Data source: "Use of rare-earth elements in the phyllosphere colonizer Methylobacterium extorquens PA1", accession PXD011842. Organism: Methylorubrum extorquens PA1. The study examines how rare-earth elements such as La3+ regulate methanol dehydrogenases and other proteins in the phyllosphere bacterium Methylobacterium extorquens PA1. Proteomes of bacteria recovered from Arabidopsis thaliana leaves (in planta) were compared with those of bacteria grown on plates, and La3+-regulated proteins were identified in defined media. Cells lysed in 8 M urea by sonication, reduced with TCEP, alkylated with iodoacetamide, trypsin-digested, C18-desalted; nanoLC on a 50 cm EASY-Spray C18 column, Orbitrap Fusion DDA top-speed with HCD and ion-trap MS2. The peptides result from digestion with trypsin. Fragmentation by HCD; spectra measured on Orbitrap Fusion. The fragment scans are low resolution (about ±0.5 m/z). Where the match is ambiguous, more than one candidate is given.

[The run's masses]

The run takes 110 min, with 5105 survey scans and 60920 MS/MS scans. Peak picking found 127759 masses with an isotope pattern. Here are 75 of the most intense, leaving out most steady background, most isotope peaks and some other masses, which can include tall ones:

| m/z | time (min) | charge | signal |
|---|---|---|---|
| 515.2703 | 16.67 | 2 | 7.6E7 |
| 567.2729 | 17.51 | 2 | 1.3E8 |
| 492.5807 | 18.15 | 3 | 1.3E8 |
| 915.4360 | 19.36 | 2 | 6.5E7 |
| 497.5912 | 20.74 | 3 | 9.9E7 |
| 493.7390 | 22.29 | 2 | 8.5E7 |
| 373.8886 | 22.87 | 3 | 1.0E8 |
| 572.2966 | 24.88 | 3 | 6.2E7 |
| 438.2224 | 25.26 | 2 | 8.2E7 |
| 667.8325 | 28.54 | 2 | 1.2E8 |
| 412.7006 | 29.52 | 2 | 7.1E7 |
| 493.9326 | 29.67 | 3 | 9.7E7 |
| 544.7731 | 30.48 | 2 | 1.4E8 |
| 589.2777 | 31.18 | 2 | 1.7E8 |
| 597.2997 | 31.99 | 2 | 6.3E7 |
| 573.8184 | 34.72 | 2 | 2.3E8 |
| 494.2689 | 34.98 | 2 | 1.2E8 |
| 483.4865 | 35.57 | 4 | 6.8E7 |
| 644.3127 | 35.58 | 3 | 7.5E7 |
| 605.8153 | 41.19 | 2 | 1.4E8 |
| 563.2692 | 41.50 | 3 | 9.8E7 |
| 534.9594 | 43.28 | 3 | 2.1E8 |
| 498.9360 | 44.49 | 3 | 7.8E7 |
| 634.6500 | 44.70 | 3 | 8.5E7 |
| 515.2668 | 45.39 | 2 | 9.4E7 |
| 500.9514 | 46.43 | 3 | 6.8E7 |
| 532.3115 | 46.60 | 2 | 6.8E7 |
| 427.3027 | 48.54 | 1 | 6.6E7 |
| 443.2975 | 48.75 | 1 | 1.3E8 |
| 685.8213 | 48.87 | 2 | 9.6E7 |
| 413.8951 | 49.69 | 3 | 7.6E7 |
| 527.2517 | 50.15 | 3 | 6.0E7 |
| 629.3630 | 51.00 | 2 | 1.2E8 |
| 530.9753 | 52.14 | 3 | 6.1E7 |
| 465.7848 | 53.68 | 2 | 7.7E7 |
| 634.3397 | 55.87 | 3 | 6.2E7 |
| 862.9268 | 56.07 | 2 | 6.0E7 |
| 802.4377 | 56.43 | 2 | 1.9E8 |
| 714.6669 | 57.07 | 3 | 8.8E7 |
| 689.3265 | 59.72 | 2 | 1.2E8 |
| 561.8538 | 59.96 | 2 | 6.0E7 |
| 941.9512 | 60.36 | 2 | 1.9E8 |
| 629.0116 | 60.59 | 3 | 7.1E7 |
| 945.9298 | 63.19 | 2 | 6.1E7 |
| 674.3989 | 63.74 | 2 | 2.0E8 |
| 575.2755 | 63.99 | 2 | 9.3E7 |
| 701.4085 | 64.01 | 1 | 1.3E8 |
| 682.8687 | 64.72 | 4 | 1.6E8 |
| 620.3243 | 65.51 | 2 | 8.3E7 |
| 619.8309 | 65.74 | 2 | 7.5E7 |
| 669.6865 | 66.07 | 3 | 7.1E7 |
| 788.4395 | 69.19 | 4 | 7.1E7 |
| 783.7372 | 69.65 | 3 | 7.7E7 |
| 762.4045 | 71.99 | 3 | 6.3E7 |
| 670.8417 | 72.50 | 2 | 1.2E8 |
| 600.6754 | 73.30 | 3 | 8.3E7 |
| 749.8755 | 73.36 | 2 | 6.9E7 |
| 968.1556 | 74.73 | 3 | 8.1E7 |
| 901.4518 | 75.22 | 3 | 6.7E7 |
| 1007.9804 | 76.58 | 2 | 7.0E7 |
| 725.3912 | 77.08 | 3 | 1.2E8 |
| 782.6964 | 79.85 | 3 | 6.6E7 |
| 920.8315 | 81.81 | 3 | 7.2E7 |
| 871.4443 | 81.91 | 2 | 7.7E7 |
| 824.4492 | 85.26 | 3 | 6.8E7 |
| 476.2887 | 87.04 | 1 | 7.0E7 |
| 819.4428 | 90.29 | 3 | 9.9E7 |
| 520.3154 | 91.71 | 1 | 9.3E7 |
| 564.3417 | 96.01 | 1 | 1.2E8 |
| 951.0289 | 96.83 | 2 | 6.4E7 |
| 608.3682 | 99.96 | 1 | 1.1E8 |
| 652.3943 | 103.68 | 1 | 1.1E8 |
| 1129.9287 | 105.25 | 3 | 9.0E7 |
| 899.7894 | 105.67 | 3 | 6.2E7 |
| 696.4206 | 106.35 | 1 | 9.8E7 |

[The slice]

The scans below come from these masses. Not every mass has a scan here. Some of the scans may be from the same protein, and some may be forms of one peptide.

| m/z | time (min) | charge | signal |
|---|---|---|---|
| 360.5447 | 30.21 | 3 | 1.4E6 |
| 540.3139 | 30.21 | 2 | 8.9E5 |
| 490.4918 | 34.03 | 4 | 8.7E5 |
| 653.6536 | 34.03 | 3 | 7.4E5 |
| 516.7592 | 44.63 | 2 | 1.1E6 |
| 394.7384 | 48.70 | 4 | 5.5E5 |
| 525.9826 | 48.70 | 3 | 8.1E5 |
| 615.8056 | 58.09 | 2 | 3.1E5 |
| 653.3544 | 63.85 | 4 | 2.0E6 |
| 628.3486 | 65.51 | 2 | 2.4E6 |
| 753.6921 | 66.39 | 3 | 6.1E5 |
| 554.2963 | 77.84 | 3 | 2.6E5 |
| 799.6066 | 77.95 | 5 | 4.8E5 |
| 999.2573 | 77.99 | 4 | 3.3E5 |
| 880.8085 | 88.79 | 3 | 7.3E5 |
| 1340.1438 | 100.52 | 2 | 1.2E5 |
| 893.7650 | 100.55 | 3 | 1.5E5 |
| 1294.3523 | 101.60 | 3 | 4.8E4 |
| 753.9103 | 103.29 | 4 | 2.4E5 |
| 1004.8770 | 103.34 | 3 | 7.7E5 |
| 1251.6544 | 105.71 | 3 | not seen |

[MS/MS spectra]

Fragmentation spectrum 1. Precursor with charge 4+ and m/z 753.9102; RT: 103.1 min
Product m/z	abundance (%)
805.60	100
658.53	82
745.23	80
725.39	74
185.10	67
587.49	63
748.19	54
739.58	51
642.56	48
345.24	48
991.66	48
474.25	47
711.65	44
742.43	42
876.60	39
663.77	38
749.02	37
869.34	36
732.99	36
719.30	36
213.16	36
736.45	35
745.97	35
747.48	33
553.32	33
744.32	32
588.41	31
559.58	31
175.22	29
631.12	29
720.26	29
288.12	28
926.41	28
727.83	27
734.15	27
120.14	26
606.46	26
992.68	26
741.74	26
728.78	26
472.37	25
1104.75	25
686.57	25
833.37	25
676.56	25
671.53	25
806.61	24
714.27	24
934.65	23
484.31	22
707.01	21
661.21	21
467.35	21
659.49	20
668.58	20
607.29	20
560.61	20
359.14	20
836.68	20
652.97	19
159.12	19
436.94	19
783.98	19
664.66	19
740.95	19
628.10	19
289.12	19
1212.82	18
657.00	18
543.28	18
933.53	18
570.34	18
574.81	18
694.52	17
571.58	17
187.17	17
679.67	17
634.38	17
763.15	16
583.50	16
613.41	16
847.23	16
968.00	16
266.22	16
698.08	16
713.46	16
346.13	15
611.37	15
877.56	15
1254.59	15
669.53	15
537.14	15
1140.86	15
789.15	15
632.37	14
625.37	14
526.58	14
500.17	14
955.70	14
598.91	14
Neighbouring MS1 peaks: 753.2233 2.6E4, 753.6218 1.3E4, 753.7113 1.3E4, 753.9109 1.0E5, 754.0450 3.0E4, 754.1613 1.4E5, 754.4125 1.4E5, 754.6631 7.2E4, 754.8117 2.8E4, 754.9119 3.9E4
What each peak is:
mz,ion
805.60,y7
658.53,y6
587.49,y5
345.24,y3
991.66,y9
474.25,y4
876.60,y8
869.34,b16^2
213.16,b2
588.41,y5 isotope
175.22,y1
120.14,Imm-F
992.68,y9 isotope
472.37,a4
1104.75,y10
676.56,b12^2
806.61,y7 isotope
659.49,y6 isotope
668.58,b6
159.12,Imm-W
877.56,y8 isotope
Sequence: LVTWAPTRLEAIDAQATALDAFAIEGIR
Est. probability: 99%
Source protein: propionyl-CoA carboxylase (Mchl_3221, B7KT29, Methylorubrum extorquens)

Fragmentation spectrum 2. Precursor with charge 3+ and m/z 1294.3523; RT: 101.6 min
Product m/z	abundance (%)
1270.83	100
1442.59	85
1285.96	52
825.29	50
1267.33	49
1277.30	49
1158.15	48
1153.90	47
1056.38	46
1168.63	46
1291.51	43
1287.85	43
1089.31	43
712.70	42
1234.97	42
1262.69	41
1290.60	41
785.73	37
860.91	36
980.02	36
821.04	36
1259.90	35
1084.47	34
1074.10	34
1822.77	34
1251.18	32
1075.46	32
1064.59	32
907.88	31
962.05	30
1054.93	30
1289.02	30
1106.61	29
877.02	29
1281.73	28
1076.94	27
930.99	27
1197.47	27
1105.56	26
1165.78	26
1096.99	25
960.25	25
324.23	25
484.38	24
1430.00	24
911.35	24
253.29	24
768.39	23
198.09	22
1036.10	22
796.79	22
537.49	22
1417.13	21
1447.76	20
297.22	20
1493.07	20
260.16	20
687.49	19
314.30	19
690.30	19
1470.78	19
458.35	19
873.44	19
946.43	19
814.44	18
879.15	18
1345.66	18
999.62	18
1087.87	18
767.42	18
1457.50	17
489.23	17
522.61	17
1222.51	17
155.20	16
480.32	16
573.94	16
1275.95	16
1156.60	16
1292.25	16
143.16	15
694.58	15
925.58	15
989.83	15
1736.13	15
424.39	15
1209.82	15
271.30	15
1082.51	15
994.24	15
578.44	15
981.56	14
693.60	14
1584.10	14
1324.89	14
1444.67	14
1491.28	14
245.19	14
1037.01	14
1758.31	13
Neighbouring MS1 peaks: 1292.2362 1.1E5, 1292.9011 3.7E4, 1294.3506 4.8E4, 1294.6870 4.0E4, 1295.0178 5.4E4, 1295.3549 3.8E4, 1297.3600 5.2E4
What each peak is:
mz,ion
1267.33,b26^2
1158.15,b24-H2O^2
1291.51,y24^2
1234.97,y23^2
785.73,b17^2
324.23,b4-H2O
484.38,b6
1417.13,b29^2
260.16,y2
1470.78,b16
879.15,y16^2
999.62,b11
1156.60,y21^2
271.30,b3
981.56,b11-H2O
1491.28,y28^2
Sequence: KAAAAAEVSTVPGFLGVIESPEHAVTIADEIGYPVMIK
Est. probability: 90%
Source protein: propionyl-CoA carboxylase (Mchl_3221, B7KT29, Methylorubrum extorquens) (or a close relative)

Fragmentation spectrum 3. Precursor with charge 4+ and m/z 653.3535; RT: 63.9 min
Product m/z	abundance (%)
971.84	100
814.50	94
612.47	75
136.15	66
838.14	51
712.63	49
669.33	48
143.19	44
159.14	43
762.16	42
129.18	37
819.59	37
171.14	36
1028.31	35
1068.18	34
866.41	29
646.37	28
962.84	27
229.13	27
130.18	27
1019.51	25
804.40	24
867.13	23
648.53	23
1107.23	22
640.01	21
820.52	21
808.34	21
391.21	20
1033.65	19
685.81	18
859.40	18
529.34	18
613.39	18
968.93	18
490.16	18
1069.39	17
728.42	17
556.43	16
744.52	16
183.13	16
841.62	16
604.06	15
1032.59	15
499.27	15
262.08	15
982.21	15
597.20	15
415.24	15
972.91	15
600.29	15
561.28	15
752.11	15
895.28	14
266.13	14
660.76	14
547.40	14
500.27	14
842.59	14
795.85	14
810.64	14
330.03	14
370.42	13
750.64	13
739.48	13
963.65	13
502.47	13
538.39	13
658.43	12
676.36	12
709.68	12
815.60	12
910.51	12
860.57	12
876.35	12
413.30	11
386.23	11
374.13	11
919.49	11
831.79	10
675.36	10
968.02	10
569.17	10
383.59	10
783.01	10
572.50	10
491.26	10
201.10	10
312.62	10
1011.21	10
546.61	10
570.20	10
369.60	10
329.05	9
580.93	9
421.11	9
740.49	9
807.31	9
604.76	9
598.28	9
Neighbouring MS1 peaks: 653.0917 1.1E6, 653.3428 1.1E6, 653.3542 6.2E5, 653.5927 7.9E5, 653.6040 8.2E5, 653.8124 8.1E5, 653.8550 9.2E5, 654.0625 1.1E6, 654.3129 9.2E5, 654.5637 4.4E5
What each peak is:
mz,ion
971.84,y17^2
814.50,y22^3
612.47,b12^2
669.33,b7
143.19,a2
159.14,Imm-W
171.14,b2
1028.31,y18^2
866.41,y15^2
804.40,y7
391.21,y3
490.16,y4
556.43,b6
1032.59,y9
262.08,y2
561.28,y5
752.11,y13^2
676.36,b13^2
919.49,y8
Sequence: VAAGEKLPLTQDQVKLDGWAVESR
Est. probability: 99%
Source protein: propionyl-CoA carboxylase (Mchl_3221, B7KT29, Methylorubrum extorquens)

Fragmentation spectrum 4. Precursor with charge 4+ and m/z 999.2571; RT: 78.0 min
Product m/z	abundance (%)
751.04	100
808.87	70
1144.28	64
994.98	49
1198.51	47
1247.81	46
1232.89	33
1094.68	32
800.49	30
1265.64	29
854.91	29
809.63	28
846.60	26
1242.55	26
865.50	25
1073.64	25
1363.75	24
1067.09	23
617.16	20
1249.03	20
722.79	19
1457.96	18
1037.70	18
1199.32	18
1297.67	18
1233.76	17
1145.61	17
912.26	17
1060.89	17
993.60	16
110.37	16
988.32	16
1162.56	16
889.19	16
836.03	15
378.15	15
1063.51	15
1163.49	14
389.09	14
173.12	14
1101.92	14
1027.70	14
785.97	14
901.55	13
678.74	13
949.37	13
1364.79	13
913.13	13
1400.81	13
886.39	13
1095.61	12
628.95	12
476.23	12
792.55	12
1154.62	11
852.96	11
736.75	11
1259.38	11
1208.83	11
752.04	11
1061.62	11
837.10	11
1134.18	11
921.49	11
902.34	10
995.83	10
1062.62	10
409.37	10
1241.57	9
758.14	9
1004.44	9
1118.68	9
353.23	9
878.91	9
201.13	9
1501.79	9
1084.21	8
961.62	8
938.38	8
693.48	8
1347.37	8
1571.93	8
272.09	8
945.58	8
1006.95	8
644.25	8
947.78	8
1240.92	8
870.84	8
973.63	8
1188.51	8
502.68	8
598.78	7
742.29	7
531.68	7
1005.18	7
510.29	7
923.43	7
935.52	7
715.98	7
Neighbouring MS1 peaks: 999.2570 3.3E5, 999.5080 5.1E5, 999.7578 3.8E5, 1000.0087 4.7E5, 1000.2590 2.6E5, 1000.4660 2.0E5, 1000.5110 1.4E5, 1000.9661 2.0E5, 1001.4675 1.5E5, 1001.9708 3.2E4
What each peak is:
mz,ion
751.04,b14^2
808.87,b23^3
1144.28,b22^2
1198.51,y23^2
1247.81,y24^2
1232.89,y11
1094.68,b21^2
800.49,b15^2
1265.64,y36^3
865.50,y7
1363.75,b13
617.16,y11^2
1457.96,y14
1297.67,b25^2
1233.76,y11 isotope
993.60,y8
110.37,Imm-H
836.03,b16^2
1063.51,y30^3
901.55,b17^2
1364.79,b13 isotope
1400.81,y13
1208.83,y34^3
1061.62,y20^2 or b10-NH3
1004.44,y19^2
1118.68,y10-NH3
353.23,b4-H2O
201.13,b2
1571.93,a15
272.09,b3
Sequence: TVAVYSDADRDAVHVAMADEAVHIGPAPAAQSYLLIEK
Est. probability: 99%
Source protein: propionyl-CoA carboxylase (Mchl_3221, B7KT29, Methylorubrum extorquens)

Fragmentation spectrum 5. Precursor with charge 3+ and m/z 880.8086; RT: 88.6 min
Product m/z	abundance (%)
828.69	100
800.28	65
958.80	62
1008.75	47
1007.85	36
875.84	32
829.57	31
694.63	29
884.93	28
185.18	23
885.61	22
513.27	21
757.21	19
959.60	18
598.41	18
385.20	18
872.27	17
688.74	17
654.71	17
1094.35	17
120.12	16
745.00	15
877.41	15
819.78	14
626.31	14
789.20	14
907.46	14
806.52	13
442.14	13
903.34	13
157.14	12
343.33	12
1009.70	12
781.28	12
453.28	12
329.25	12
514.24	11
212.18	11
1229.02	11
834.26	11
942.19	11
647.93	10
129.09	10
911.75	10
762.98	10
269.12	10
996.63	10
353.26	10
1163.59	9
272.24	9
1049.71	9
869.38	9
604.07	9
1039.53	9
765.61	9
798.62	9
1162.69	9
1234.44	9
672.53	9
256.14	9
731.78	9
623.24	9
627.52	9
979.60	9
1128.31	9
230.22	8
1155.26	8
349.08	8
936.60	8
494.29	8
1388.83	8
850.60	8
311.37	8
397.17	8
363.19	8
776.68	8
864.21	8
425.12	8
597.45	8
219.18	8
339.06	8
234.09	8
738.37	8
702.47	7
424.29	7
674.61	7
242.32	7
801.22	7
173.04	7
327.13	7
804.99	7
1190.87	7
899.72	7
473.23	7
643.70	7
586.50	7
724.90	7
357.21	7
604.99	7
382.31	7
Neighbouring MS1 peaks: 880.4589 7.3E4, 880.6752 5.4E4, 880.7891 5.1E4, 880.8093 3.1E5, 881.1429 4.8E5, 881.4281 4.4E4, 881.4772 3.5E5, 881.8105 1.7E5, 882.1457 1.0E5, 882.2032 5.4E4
What each peak is:
mz,ion
828.69,y17^2
800.28,y16^2
958.80,y19^2
1007.85,y20^2
694.63,y14^2
884.93,y18^2
185.18,b2
513.27,b6
385.20,b4
120.12,Imm-F
626.31,b7
907.46,y8
157.14,a2
129.09,y1-H2O
1162.69,y11
256.14,b3
363.19,y3
234.09,y2
357.21,a4
Sequence: ALAEAGIVFIGPNPGAIAAMGDKIESK
Est. probability: 98%
Source protein: propionyl-CoA carboxylase (Mchl_3221, B7KT29, Methylorubrum extorquens)

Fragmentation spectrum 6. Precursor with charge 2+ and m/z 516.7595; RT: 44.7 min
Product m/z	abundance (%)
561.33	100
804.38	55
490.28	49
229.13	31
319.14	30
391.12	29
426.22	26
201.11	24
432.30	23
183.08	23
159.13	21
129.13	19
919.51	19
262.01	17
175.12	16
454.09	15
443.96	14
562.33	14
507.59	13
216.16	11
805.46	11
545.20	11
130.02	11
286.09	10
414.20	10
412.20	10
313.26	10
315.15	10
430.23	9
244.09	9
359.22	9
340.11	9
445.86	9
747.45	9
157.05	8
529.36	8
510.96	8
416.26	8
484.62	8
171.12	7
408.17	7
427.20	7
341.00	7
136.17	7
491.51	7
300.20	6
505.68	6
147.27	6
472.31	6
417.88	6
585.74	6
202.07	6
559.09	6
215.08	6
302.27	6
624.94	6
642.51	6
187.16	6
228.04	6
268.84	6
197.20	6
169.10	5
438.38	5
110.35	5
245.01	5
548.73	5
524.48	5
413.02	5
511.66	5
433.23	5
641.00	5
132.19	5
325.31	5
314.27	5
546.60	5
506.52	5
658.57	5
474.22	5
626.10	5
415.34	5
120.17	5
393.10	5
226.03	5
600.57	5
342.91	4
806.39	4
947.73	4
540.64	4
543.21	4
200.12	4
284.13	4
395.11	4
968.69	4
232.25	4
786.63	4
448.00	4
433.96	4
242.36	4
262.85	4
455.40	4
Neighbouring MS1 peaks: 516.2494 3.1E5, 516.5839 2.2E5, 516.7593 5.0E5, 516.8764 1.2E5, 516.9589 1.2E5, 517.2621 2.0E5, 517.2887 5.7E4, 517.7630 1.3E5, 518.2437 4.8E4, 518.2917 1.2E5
Relative to scan 3, this peptide measures about 1577.88 Da lighter. The peaks in common include that scan's y2, y3, y4, y5, y7 and y8.
What each peak is:
mz,ion
561.33,y5
804.38,y7
490.28,y4
229.13,b2
391.12,y3
201.11,a2
159.13,Imm-W
919.51,y8
262.01,y2
175.12,y1
562.33,y5 isotope
507.59,p-H2O^2
805.46,y7 isotope
286.09,b3
244.09,y2-H2O
747.45,y6
157.05,y1-H2O
Sequence: LDGWAVESR
Est. probability: 99%
Source protein: propionyl-CoA carboxylase (Mchl_3221, B7KT29, Methylorubrum extorquens)

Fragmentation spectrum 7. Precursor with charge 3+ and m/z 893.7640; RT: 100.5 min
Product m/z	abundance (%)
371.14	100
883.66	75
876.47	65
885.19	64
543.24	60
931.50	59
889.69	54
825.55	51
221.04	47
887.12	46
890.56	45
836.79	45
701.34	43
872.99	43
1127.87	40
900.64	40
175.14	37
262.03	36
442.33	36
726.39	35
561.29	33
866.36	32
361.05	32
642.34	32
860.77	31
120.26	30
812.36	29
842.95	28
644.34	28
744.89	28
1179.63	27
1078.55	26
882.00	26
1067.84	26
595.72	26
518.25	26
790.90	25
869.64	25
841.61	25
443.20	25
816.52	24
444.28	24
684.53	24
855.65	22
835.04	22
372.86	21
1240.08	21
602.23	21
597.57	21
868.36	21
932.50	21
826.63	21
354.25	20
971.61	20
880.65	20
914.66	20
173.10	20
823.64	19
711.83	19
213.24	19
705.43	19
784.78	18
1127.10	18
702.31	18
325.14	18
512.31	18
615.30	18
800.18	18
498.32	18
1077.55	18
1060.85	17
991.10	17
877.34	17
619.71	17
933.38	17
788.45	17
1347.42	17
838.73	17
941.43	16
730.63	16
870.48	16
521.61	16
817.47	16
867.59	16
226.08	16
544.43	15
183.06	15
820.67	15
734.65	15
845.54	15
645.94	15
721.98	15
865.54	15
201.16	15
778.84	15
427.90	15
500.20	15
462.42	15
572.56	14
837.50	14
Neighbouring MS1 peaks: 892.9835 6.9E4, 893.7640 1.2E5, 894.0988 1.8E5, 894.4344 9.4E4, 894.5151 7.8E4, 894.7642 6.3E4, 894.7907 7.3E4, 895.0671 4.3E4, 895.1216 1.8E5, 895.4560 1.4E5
What each peak is:
mz,ion
371.14,y3
543.24,y5
931.50,y9
701.34,y7
175.14,y1
262.03,b2
442.33,y4
561.29,b5
361.05,b3
120.26,Imm-F
644.34,y6
1179.63,y11
1078.55,y10
816.52,y8
868.36,y16^2
702.31,y7 isotope
817.47,y8 isotope
544.43,y5 isotope
Sequence: FNVTVDPDGDDLLVTFDDGTTAPVR
Est. probability: 99%
Source protein: propionyl-CoA carboxylase (Mchl_3221, B7KT29, Methylorubrum extorquens)

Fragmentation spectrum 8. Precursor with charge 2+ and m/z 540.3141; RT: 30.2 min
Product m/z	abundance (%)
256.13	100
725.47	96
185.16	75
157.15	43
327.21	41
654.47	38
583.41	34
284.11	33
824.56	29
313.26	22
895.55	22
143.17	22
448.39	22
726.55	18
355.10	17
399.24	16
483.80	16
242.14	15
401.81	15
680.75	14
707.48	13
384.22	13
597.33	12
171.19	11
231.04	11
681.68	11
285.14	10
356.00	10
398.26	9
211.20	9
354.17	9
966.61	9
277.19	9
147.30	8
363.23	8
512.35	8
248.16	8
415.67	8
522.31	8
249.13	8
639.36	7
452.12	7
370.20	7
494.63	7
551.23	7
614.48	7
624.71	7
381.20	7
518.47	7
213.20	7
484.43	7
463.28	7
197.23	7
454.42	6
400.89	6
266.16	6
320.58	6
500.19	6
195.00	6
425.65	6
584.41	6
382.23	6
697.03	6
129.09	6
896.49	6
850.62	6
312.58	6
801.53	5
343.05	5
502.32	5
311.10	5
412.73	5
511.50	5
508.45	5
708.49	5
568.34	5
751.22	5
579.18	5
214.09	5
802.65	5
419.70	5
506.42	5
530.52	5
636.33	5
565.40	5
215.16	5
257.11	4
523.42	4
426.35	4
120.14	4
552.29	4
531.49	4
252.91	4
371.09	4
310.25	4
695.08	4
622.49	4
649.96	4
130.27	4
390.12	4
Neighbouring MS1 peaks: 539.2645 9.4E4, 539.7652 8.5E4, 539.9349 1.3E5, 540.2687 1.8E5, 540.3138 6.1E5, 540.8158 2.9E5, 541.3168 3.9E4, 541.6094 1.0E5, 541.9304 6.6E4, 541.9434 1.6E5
What each peak is:
mz,ion
256.13,b3
725.47,y7
185.16,b2
157.15,a2
654.47,y6
583.41,y5
284.11,y2
824.56,y8
895.55,y9
448.39,y9^2
726.55,y7 isotope
355.10,b4
399.24,y3
483.80,y10^2
707.48,y7-H2O
966.61,y10
147.30,y1
363.23,y7^2
512.35,y4
381.20,y3-H2O
266.16,y2-H2O
584.41,y5 isotope
896.49,y9 isotope
568.34,b7
636.33,y6-H2O
565.40,y5-H2O
426.35,b5
Sequence: LAAVAAAIDHK
Est. probability: 99%
Source protein: propionyl-CoA carboxylase (Mchl_3221, B7KT29, Methylorubrum extorquens)

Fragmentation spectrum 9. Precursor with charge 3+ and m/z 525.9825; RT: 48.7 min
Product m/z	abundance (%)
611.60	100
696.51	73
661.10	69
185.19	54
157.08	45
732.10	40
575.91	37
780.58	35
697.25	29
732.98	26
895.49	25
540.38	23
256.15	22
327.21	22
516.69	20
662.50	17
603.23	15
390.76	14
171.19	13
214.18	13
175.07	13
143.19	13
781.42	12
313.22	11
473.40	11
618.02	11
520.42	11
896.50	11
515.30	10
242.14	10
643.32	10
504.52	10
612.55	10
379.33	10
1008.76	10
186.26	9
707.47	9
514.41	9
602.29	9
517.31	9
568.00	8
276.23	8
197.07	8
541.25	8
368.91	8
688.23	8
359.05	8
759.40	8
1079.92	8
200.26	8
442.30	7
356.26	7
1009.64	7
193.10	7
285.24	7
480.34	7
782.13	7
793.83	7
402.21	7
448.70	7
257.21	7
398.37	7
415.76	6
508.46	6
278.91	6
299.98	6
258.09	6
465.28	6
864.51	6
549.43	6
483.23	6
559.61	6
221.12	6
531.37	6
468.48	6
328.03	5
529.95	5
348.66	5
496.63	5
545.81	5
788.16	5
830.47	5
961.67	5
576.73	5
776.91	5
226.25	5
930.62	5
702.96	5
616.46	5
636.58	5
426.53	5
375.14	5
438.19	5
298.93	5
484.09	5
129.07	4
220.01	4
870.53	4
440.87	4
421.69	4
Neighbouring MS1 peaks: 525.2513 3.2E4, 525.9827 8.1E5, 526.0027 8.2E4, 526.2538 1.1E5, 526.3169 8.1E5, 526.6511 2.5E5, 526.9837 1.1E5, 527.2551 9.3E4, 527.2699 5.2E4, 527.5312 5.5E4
Relative to scan 8, the neutral mass is about 496.31 Da heavier. The peaks in common include scan 8's b2 and b3. Shifted by that mass, divided by the ion's charge: scan 8's y1 to 643.32 (y5 here), y2 to 780.58 (y6 here), y3 to 895.49 (y7 here), y7^2 to 611.60 (y11^2 here), y9^2 to 696.51 (y13^2 here).
What each peak is:
mz,ion
611.60,y11^2
696.51,y13^2
661.10,y12^2
185.19,b2
157.08,a2 or y1-H2O
732.10,y14^2
575.91,y10^2
780.58,y6
895.49,y7
540.38,y9^2
256.15,b3
327.21,a4
390.76,y6^2
175.07,y1
781.42,y6 isotope
896.50,y7 isotope
515.30,y4
643.32,y5
602.29,y11-H2O^2
402.21,y3
Sequence: LAAVAAAIDHKLNIR
Est. probability: 99%
Source protein: propionyl-CoA carboxylase (Mchl_3221, B7KT29, Methylorubrum extorquens)

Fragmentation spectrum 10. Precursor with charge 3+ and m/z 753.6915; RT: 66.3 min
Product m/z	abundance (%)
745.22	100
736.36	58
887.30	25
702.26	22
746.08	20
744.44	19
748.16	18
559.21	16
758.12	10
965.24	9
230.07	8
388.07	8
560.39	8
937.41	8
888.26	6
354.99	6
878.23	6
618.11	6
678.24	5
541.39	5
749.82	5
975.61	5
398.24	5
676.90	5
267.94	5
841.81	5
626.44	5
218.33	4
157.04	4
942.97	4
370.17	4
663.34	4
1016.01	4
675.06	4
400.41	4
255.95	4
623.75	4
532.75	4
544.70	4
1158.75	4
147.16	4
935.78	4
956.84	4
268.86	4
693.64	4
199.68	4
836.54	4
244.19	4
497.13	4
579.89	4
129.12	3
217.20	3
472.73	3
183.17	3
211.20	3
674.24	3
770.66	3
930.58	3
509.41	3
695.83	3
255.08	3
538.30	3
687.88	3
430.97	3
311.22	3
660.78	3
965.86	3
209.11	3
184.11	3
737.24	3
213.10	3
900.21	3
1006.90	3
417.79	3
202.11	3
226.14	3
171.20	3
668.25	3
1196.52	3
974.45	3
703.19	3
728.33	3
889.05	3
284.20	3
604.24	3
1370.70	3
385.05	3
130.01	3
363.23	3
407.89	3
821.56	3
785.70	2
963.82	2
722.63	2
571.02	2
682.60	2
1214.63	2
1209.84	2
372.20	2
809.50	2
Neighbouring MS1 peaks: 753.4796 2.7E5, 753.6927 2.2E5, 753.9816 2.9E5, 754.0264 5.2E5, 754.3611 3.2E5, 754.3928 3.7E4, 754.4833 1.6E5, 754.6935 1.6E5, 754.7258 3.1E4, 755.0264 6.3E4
What each peak is:
mz,ion
745.22,b7
887.30,y16^2
746.08,b7 isotope
559.21,y5
758.12,y14^2
965.24,y18^2 or b18^2
230.07,b2
388.07,b4
560.39,y5 isotope
147.16,y1
674.24,y6
202.11,a2
974.45,y8
Sequence: NDTGVEEGGEIAIHYDPMIAK
Est. probability: 99%
Source protein: propionyl-CoA carboxylase (Mchl_3221, B7KT29, Methylorubrum extorquens)

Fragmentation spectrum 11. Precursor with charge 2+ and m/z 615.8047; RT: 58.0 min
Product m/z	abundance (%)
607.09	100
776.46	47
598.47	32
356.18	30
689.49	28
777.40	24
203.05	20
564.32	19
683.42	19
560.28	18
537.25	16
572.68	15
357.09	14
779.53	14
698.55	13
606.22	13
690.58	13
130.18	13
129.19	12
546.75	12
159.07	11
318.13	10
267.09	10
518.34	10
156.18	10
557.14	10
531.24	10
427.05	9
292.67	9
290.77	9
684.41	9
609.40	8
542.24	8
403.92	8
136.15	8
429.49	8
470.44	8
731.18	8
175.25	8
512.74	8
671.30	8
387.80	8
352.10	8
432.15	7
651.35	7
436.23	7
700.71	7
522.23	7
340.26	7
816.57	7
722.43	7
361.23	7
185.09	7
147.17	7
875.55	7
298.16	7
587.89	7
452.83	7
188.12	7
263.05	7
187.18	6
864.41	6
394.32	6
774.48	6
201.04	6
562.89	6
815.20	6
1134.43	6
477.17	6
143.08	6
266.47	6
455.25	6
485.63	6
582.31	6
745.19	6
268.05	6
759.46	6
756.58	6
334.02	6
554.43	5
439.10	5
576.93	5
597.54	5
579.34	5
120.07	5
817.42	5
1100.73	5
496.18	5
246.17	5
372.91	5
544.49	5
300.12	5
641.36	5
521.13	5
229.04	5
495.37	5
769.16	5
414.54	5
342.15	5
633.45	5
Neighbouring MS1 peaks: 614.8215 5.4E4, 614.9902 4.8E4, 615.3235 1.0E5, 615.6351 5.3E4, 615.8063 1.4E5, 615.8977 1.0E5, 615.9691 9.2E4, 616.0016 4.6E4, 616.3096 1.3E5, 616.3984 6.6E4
What each peak is:
mz,ion
607.09,p-H2O^2
776.46,y7
356.18,b3
689.49,y6
777.40,y7 isotope
560.28,y5
690.58,y6 isotope
130.18,y1-NH3
129.19,y1-H2O
542.24,b5
147.17,y1
875.55,y8
455.25,b4
759.46,y7-NH3
246.17,y2
Sequence: (-17.03)-QIMVSEGQEVK
Est. probability: 99%
Source protein: propionyl-CoA carboxylase (Mchl_3221, B7KT29, Methylorubrum extorquens)

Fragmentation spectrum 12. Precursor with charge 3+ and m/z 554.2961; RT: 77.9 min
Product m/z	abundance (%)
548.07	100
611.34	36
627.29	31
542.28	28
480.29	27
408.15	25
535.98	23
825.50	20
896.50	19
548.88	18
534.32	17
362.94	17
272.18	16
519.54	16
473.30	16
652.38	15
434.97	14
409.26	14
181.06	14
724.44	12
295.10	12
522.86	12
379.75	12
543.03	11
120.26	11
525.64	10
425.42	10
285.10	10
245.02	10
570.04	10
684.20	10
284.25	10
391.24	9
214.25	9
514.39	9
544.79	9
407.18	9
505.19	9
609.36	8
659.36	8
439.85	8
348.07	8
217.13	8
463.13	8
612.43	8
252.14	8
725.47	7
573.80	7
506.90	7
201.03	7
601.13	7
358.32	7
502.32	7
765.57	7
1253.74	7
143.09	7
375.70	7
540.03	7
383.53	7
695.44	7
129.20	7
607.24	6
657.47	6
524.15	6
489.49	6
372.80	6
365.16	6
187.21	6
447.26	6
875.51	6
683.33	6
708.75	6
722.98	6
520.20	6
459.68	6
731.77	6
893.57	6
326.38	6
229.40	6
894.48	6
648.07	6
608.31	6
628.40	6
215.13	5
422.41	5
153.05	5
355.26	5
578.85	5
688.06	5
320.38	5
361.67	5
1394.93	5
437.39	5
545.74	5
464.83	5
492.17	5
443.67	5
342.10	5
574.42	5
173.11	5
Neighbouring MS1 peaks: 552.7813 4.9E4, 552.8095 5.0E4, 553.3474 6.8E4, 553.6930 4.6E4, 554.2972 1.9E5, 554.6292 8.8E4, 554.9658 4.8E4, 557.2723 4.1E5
What each peak is:
mz,ion
548.07,p-H2O^3
611.34,y5
627.29,y11^2 or b11^2
480.29,y4
408.15,b3
825.50,y7
896.50,y8
362.94,y6^2
272.18,y2
652.38,b5
409.26,y3
181.06,b1
724.44,y6
295.10,b2
525.64,b9^2
570.04,y10-H2O^2
684.20,y12^2
391.24,b3-NH3 or y3-H2O
505.19,b4 or y9^2
439.85,y8-H2O^2
612.43,y5 isotope
725.47,y6 isotope
765.57,b6
1253.74,y11
695.44,b12^2
153.05,a1
578.85,y10^2
Sequence: (+43.01)-HNIPFLATLMAHPR
Est. probability: 85%
Source protein: propionyl-CoA carboxylase (Mchl_3221, B7KT29, Methylorubrum extorquens)

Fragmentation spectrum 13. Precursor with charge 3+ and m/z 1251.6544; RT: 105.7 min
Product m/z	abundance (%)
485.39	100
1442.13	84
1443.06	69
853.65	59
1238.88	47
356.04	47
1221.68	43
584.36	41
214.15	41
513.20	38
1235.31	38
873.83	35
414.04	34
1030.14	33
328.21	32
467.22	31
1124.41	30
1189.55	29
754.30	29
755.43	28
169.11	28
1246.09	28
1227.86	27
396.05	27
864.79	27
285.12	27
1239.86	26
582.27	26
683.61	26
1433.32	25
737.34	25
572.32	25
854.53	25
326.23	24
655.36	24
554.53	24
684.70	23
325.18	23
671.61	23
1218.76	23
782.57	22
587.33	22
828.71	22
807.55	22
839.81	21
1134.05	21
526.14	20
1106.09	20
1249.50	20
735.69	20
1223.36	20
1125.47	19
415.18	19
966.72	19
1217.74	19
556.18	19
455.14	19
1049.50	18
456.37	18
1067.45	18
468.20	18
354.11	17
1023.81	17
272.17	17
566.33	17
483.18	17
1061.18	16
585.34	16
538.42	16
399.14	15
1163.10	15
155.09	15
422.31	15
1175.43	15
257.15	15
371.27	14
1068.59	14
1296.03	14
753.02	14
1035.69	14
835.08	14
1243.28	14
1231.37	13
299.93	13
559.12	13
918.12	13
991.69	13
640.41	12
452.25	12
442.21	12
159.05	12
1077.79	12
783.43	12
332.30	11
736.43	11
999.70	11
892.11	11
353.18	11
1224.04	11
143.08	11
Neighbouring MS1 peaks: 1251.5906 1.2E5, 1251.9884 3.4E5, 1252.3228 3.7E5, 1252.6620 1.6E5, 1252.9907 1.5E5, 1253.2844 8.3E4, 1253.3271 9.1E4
What each peak is:
mz,ion
485.39,b6
1442.13,y27^2
356.04,b5
584.36,b7
214.15,b3
467.22,b6-H2O
285.12,b4
587.33,y5
807.55,y7
1049.50,y9
566.33,b7-H2O
585.34,b7 isotope
1035.69,y19^2
143.08,b2
Sequence: AAAAAEVSTVPGFLGVIESPEHAVTIADEIGYPVMIK
Est. probability: 90%
Source protein: propionyl-CoA carboxylase (Mchl_3221, B7KT29, Methylorubrum extorquens) (or a close relative)

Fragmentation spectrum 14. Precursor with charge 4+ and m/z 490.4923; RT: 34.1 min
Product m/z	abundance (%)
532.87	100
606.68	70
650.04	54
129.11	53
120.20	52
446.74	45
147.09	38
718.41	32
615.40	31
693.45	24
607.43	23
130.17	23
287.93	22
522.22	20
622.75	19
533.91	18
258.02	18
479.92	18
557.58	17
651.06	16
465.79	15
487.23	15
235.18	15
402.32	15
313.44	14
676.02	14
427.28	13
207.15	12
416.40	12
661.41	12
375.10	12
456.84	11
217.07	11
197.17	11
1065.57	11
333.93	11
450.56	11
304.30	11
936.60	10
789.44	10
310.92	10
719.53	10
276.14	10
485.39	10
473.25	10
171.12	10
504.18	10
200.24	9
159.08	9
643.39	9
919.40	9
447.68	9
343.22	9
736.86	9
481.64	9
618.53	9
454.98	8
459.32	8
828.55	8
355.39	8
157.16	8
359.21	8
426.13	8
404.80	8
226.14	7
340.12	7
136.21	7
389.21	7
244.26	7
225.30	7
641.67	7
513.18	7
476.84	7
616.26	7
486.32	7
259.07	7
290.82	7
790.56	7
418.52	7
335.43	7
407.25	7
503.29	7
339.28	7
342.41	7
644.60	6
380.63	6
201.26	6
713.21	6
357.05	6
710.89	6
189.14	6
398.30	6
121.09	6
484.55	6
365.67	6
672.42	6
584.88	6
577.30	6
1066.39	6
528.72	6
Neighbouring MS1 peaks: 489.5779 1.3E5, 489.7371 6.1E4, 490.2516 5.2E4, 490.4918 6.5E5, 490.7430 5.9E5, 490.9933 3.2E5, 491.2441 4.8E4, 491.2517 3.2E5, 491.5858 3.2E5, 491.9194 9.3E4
What each peak is:
mz,ion
532.87,y9^2
606.68,y10^2
650.04,y11^2
129.11,y1-H2O
120.20,Imm-F
446.74,y7^2
147.09,y1
693.45,y12^2
287.93,b6^2
522.22,y4
487.23,b5
375.10,y3
276.14,y2
504.18,y4-H2O or y8^2
200.24,b2
736.86,y13^2
244.26,b5^2
476.84,b10^2
Sequence: AKSEASSSFGDDRVFVEK
Est. probability: 99%
Source protein: propionyl-CoA carboxylase (Mchl_3221, B7KT29, Methylorubrum extorquens)

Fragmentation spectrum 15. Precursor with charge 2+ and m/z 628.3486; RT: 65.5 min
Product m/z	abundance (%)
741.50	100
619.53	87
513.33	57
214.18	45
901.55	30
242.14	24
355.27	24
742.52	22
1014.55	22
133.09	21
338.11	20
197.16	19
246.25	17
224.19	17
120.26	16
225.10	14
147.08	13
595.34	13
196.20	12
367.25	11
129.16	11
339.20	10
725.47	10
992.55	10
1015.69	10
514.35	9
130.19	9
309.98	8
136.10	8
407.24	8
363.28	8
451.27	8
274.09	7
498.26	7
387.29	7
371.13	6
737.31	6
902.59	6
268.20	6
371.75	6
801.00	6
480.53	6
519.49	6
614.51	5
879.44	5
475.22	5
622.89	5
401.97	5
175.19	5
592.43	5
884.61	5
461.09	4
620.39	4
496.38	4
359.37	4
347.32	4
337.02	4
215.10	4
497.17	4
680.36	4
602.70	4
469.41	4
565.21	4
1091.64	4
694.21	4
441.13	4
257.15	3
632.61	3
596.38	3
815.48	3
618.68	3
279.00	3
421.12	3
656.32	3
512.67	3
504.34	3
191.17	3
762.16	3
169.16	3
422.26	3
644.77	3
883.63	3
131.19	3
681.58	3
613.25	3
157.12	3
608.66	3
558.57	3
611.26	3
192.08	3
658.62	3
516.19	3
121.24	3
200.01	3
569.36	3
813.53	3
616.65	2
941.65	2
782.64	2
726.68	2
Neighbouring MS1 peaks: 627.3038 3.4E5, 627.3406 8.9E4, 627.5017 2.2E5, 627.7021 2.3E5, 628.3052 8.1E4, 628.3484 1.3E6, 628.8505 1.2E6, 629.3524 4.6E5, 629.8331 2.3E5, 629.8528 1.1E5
What each peak is:
mz,ion
741.50,y7
619.53,p-H2O^2
513.33,y5
214.18,a2
901.55,y8
242.14,b2
355.27,b3
742.52,y7 isotope
1014.55,y9
338.11,b3-NH3
246.25,y2
224.19,b2-H2O
147.08,y1
595.34,b5-NH3
129.16,y1-H2O
992.55,b9-H2O
1015.69,y9 isotope
514.35,y5 isotope
498.26,b4-NH3
902.59,y8 isotope
879.44,b8-H2O
496.38,y5-NH3
359.37,y3
1091.64,b10-H2O
596.38,b5-NH3 isotope
Sequence: QLLC(+57.02)PMPGLVK
Est. probability: 99%
Source protein: propionyl-CoA carboxylase (Mchl_3221, B7KT29, Methylorubrum extorquens)

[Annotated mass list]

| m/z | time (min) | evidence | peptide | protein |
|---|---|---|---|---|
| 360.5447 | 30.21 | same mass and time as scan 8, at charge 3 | LAAVAAAIDHK | propionyl-CoA carboxylase (B7KT29) |
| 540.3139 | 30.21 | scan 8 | LAAVAAAIDHK | propionyl-CoA carboxylase (B7KT29) |
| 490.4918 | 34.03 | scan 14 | AKSEASSSFGDDRVFVEK | propionyl-CoA carboxylase (B7KT29) |
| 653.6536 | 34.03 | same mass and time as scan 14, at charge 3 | AKSEASSSFGDDRVFVEK | propionyl-CoA carboxylase (B7KT29) |
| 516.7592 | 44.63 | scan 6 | LDGWAVESR | propionyl-CoA carboxylase (B7KT29) |
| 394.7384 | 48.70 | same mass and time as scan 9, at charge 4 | LAAVAAAIDHKLNIR | propionyl-CoA carboxylase (B7KT29) |
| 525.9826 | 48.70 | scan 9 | LAAVAAAIDHKLNIR | propionyl-CoA carboxylase (B7KT29) |
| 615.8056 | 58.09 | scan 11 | (-17.03)-QIMVSEGQEVK | propionyl-CoA carboxylase (B7KT29) |
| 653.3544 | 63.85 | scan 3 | VAAGEKLPLTQDQVKLDGWAVESR | propionyl-CoA carboxylase (B7KT29) |
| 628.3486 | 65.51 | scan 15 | QLLC(+57.02)PMPGLVK | propionyl-CoA carboxylase (B7KT29) |
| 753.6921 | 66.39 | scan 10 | NDTGVEEGGEIAIHYDPMIAK | propionyl-CoA carboxylase (B7KT29) |
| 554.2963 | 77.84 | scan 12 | (+43.01)-HNIPFLATLMAHPR | propionyl-CoA carboxylase (B7KT29) |
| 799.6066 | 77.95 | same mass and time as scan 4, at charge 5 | TVAVYSDADRDAVHVAMADEAVHIGPAPAAQSYLLIEK | propionyl-CoA carboxylase (B7KT29) |
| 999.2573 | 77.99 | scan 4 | TVAVYSDADRDAVHVAMADEAVHIGPAPAAQSYLLIEK | propionyl-CoA carboxylase (B7KT29) |
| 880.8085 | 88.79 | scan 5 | ALAEAGIVFIGPNPGAIAAMGDKIESK | propionyl-CoA carboxylase (B7KT29) |
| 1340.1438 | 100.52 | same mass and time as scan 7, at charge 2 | FNVTVDPDGDDLLVTFDDGTTAPVR | propionyl-CoA carboxylase (B7KT29) |
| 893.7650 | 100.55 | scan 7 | FNVTVDPDGDDLLVTFDDGTTAPVR | propionyl-CoA carboxylase (B7KT29) |
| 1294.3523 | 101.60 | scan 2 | KAAAAAEVSTVPGFLGVIESPEHAVTIADEIGYPVMIK | propionyl-CoA carboxylase (B7KT29) (or a close relative) |
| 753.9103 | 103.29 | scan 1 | LVTWAPTRLEAIDAQATALDAFAIEGIR | propionyl-CoA carboxylase (B7KT29) |
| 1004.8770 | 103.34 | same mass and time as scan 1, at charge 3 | LVTWAPTRLEAIDAQATALDAFAIEGIR | propionyl-CoA carboxylase (B7KT29) |
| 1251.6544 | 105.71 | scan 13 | AAAAAEVSTVPGFLGVIESPEHAVTIADEIGYPVMIK | propionyl-CoA carboxylase (B7KT29) (or a close relative) |

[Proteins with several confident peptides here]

- Scans 1, 2, 3, 4, 5, 6, 7, 8, 9, 10, 11, 12, 13, 14 and 15: 15 peptides of propionyl-CoA carboxylase (Mchl_3221, B7KT29, Methylorubrum extorquens). These scans cover residues 28-65, 94-158, 184-201, 315-338, 373-435, 467-481, 510-534 and 600-621 of its 667 residues. 2 of the peptides could also come from a close relative.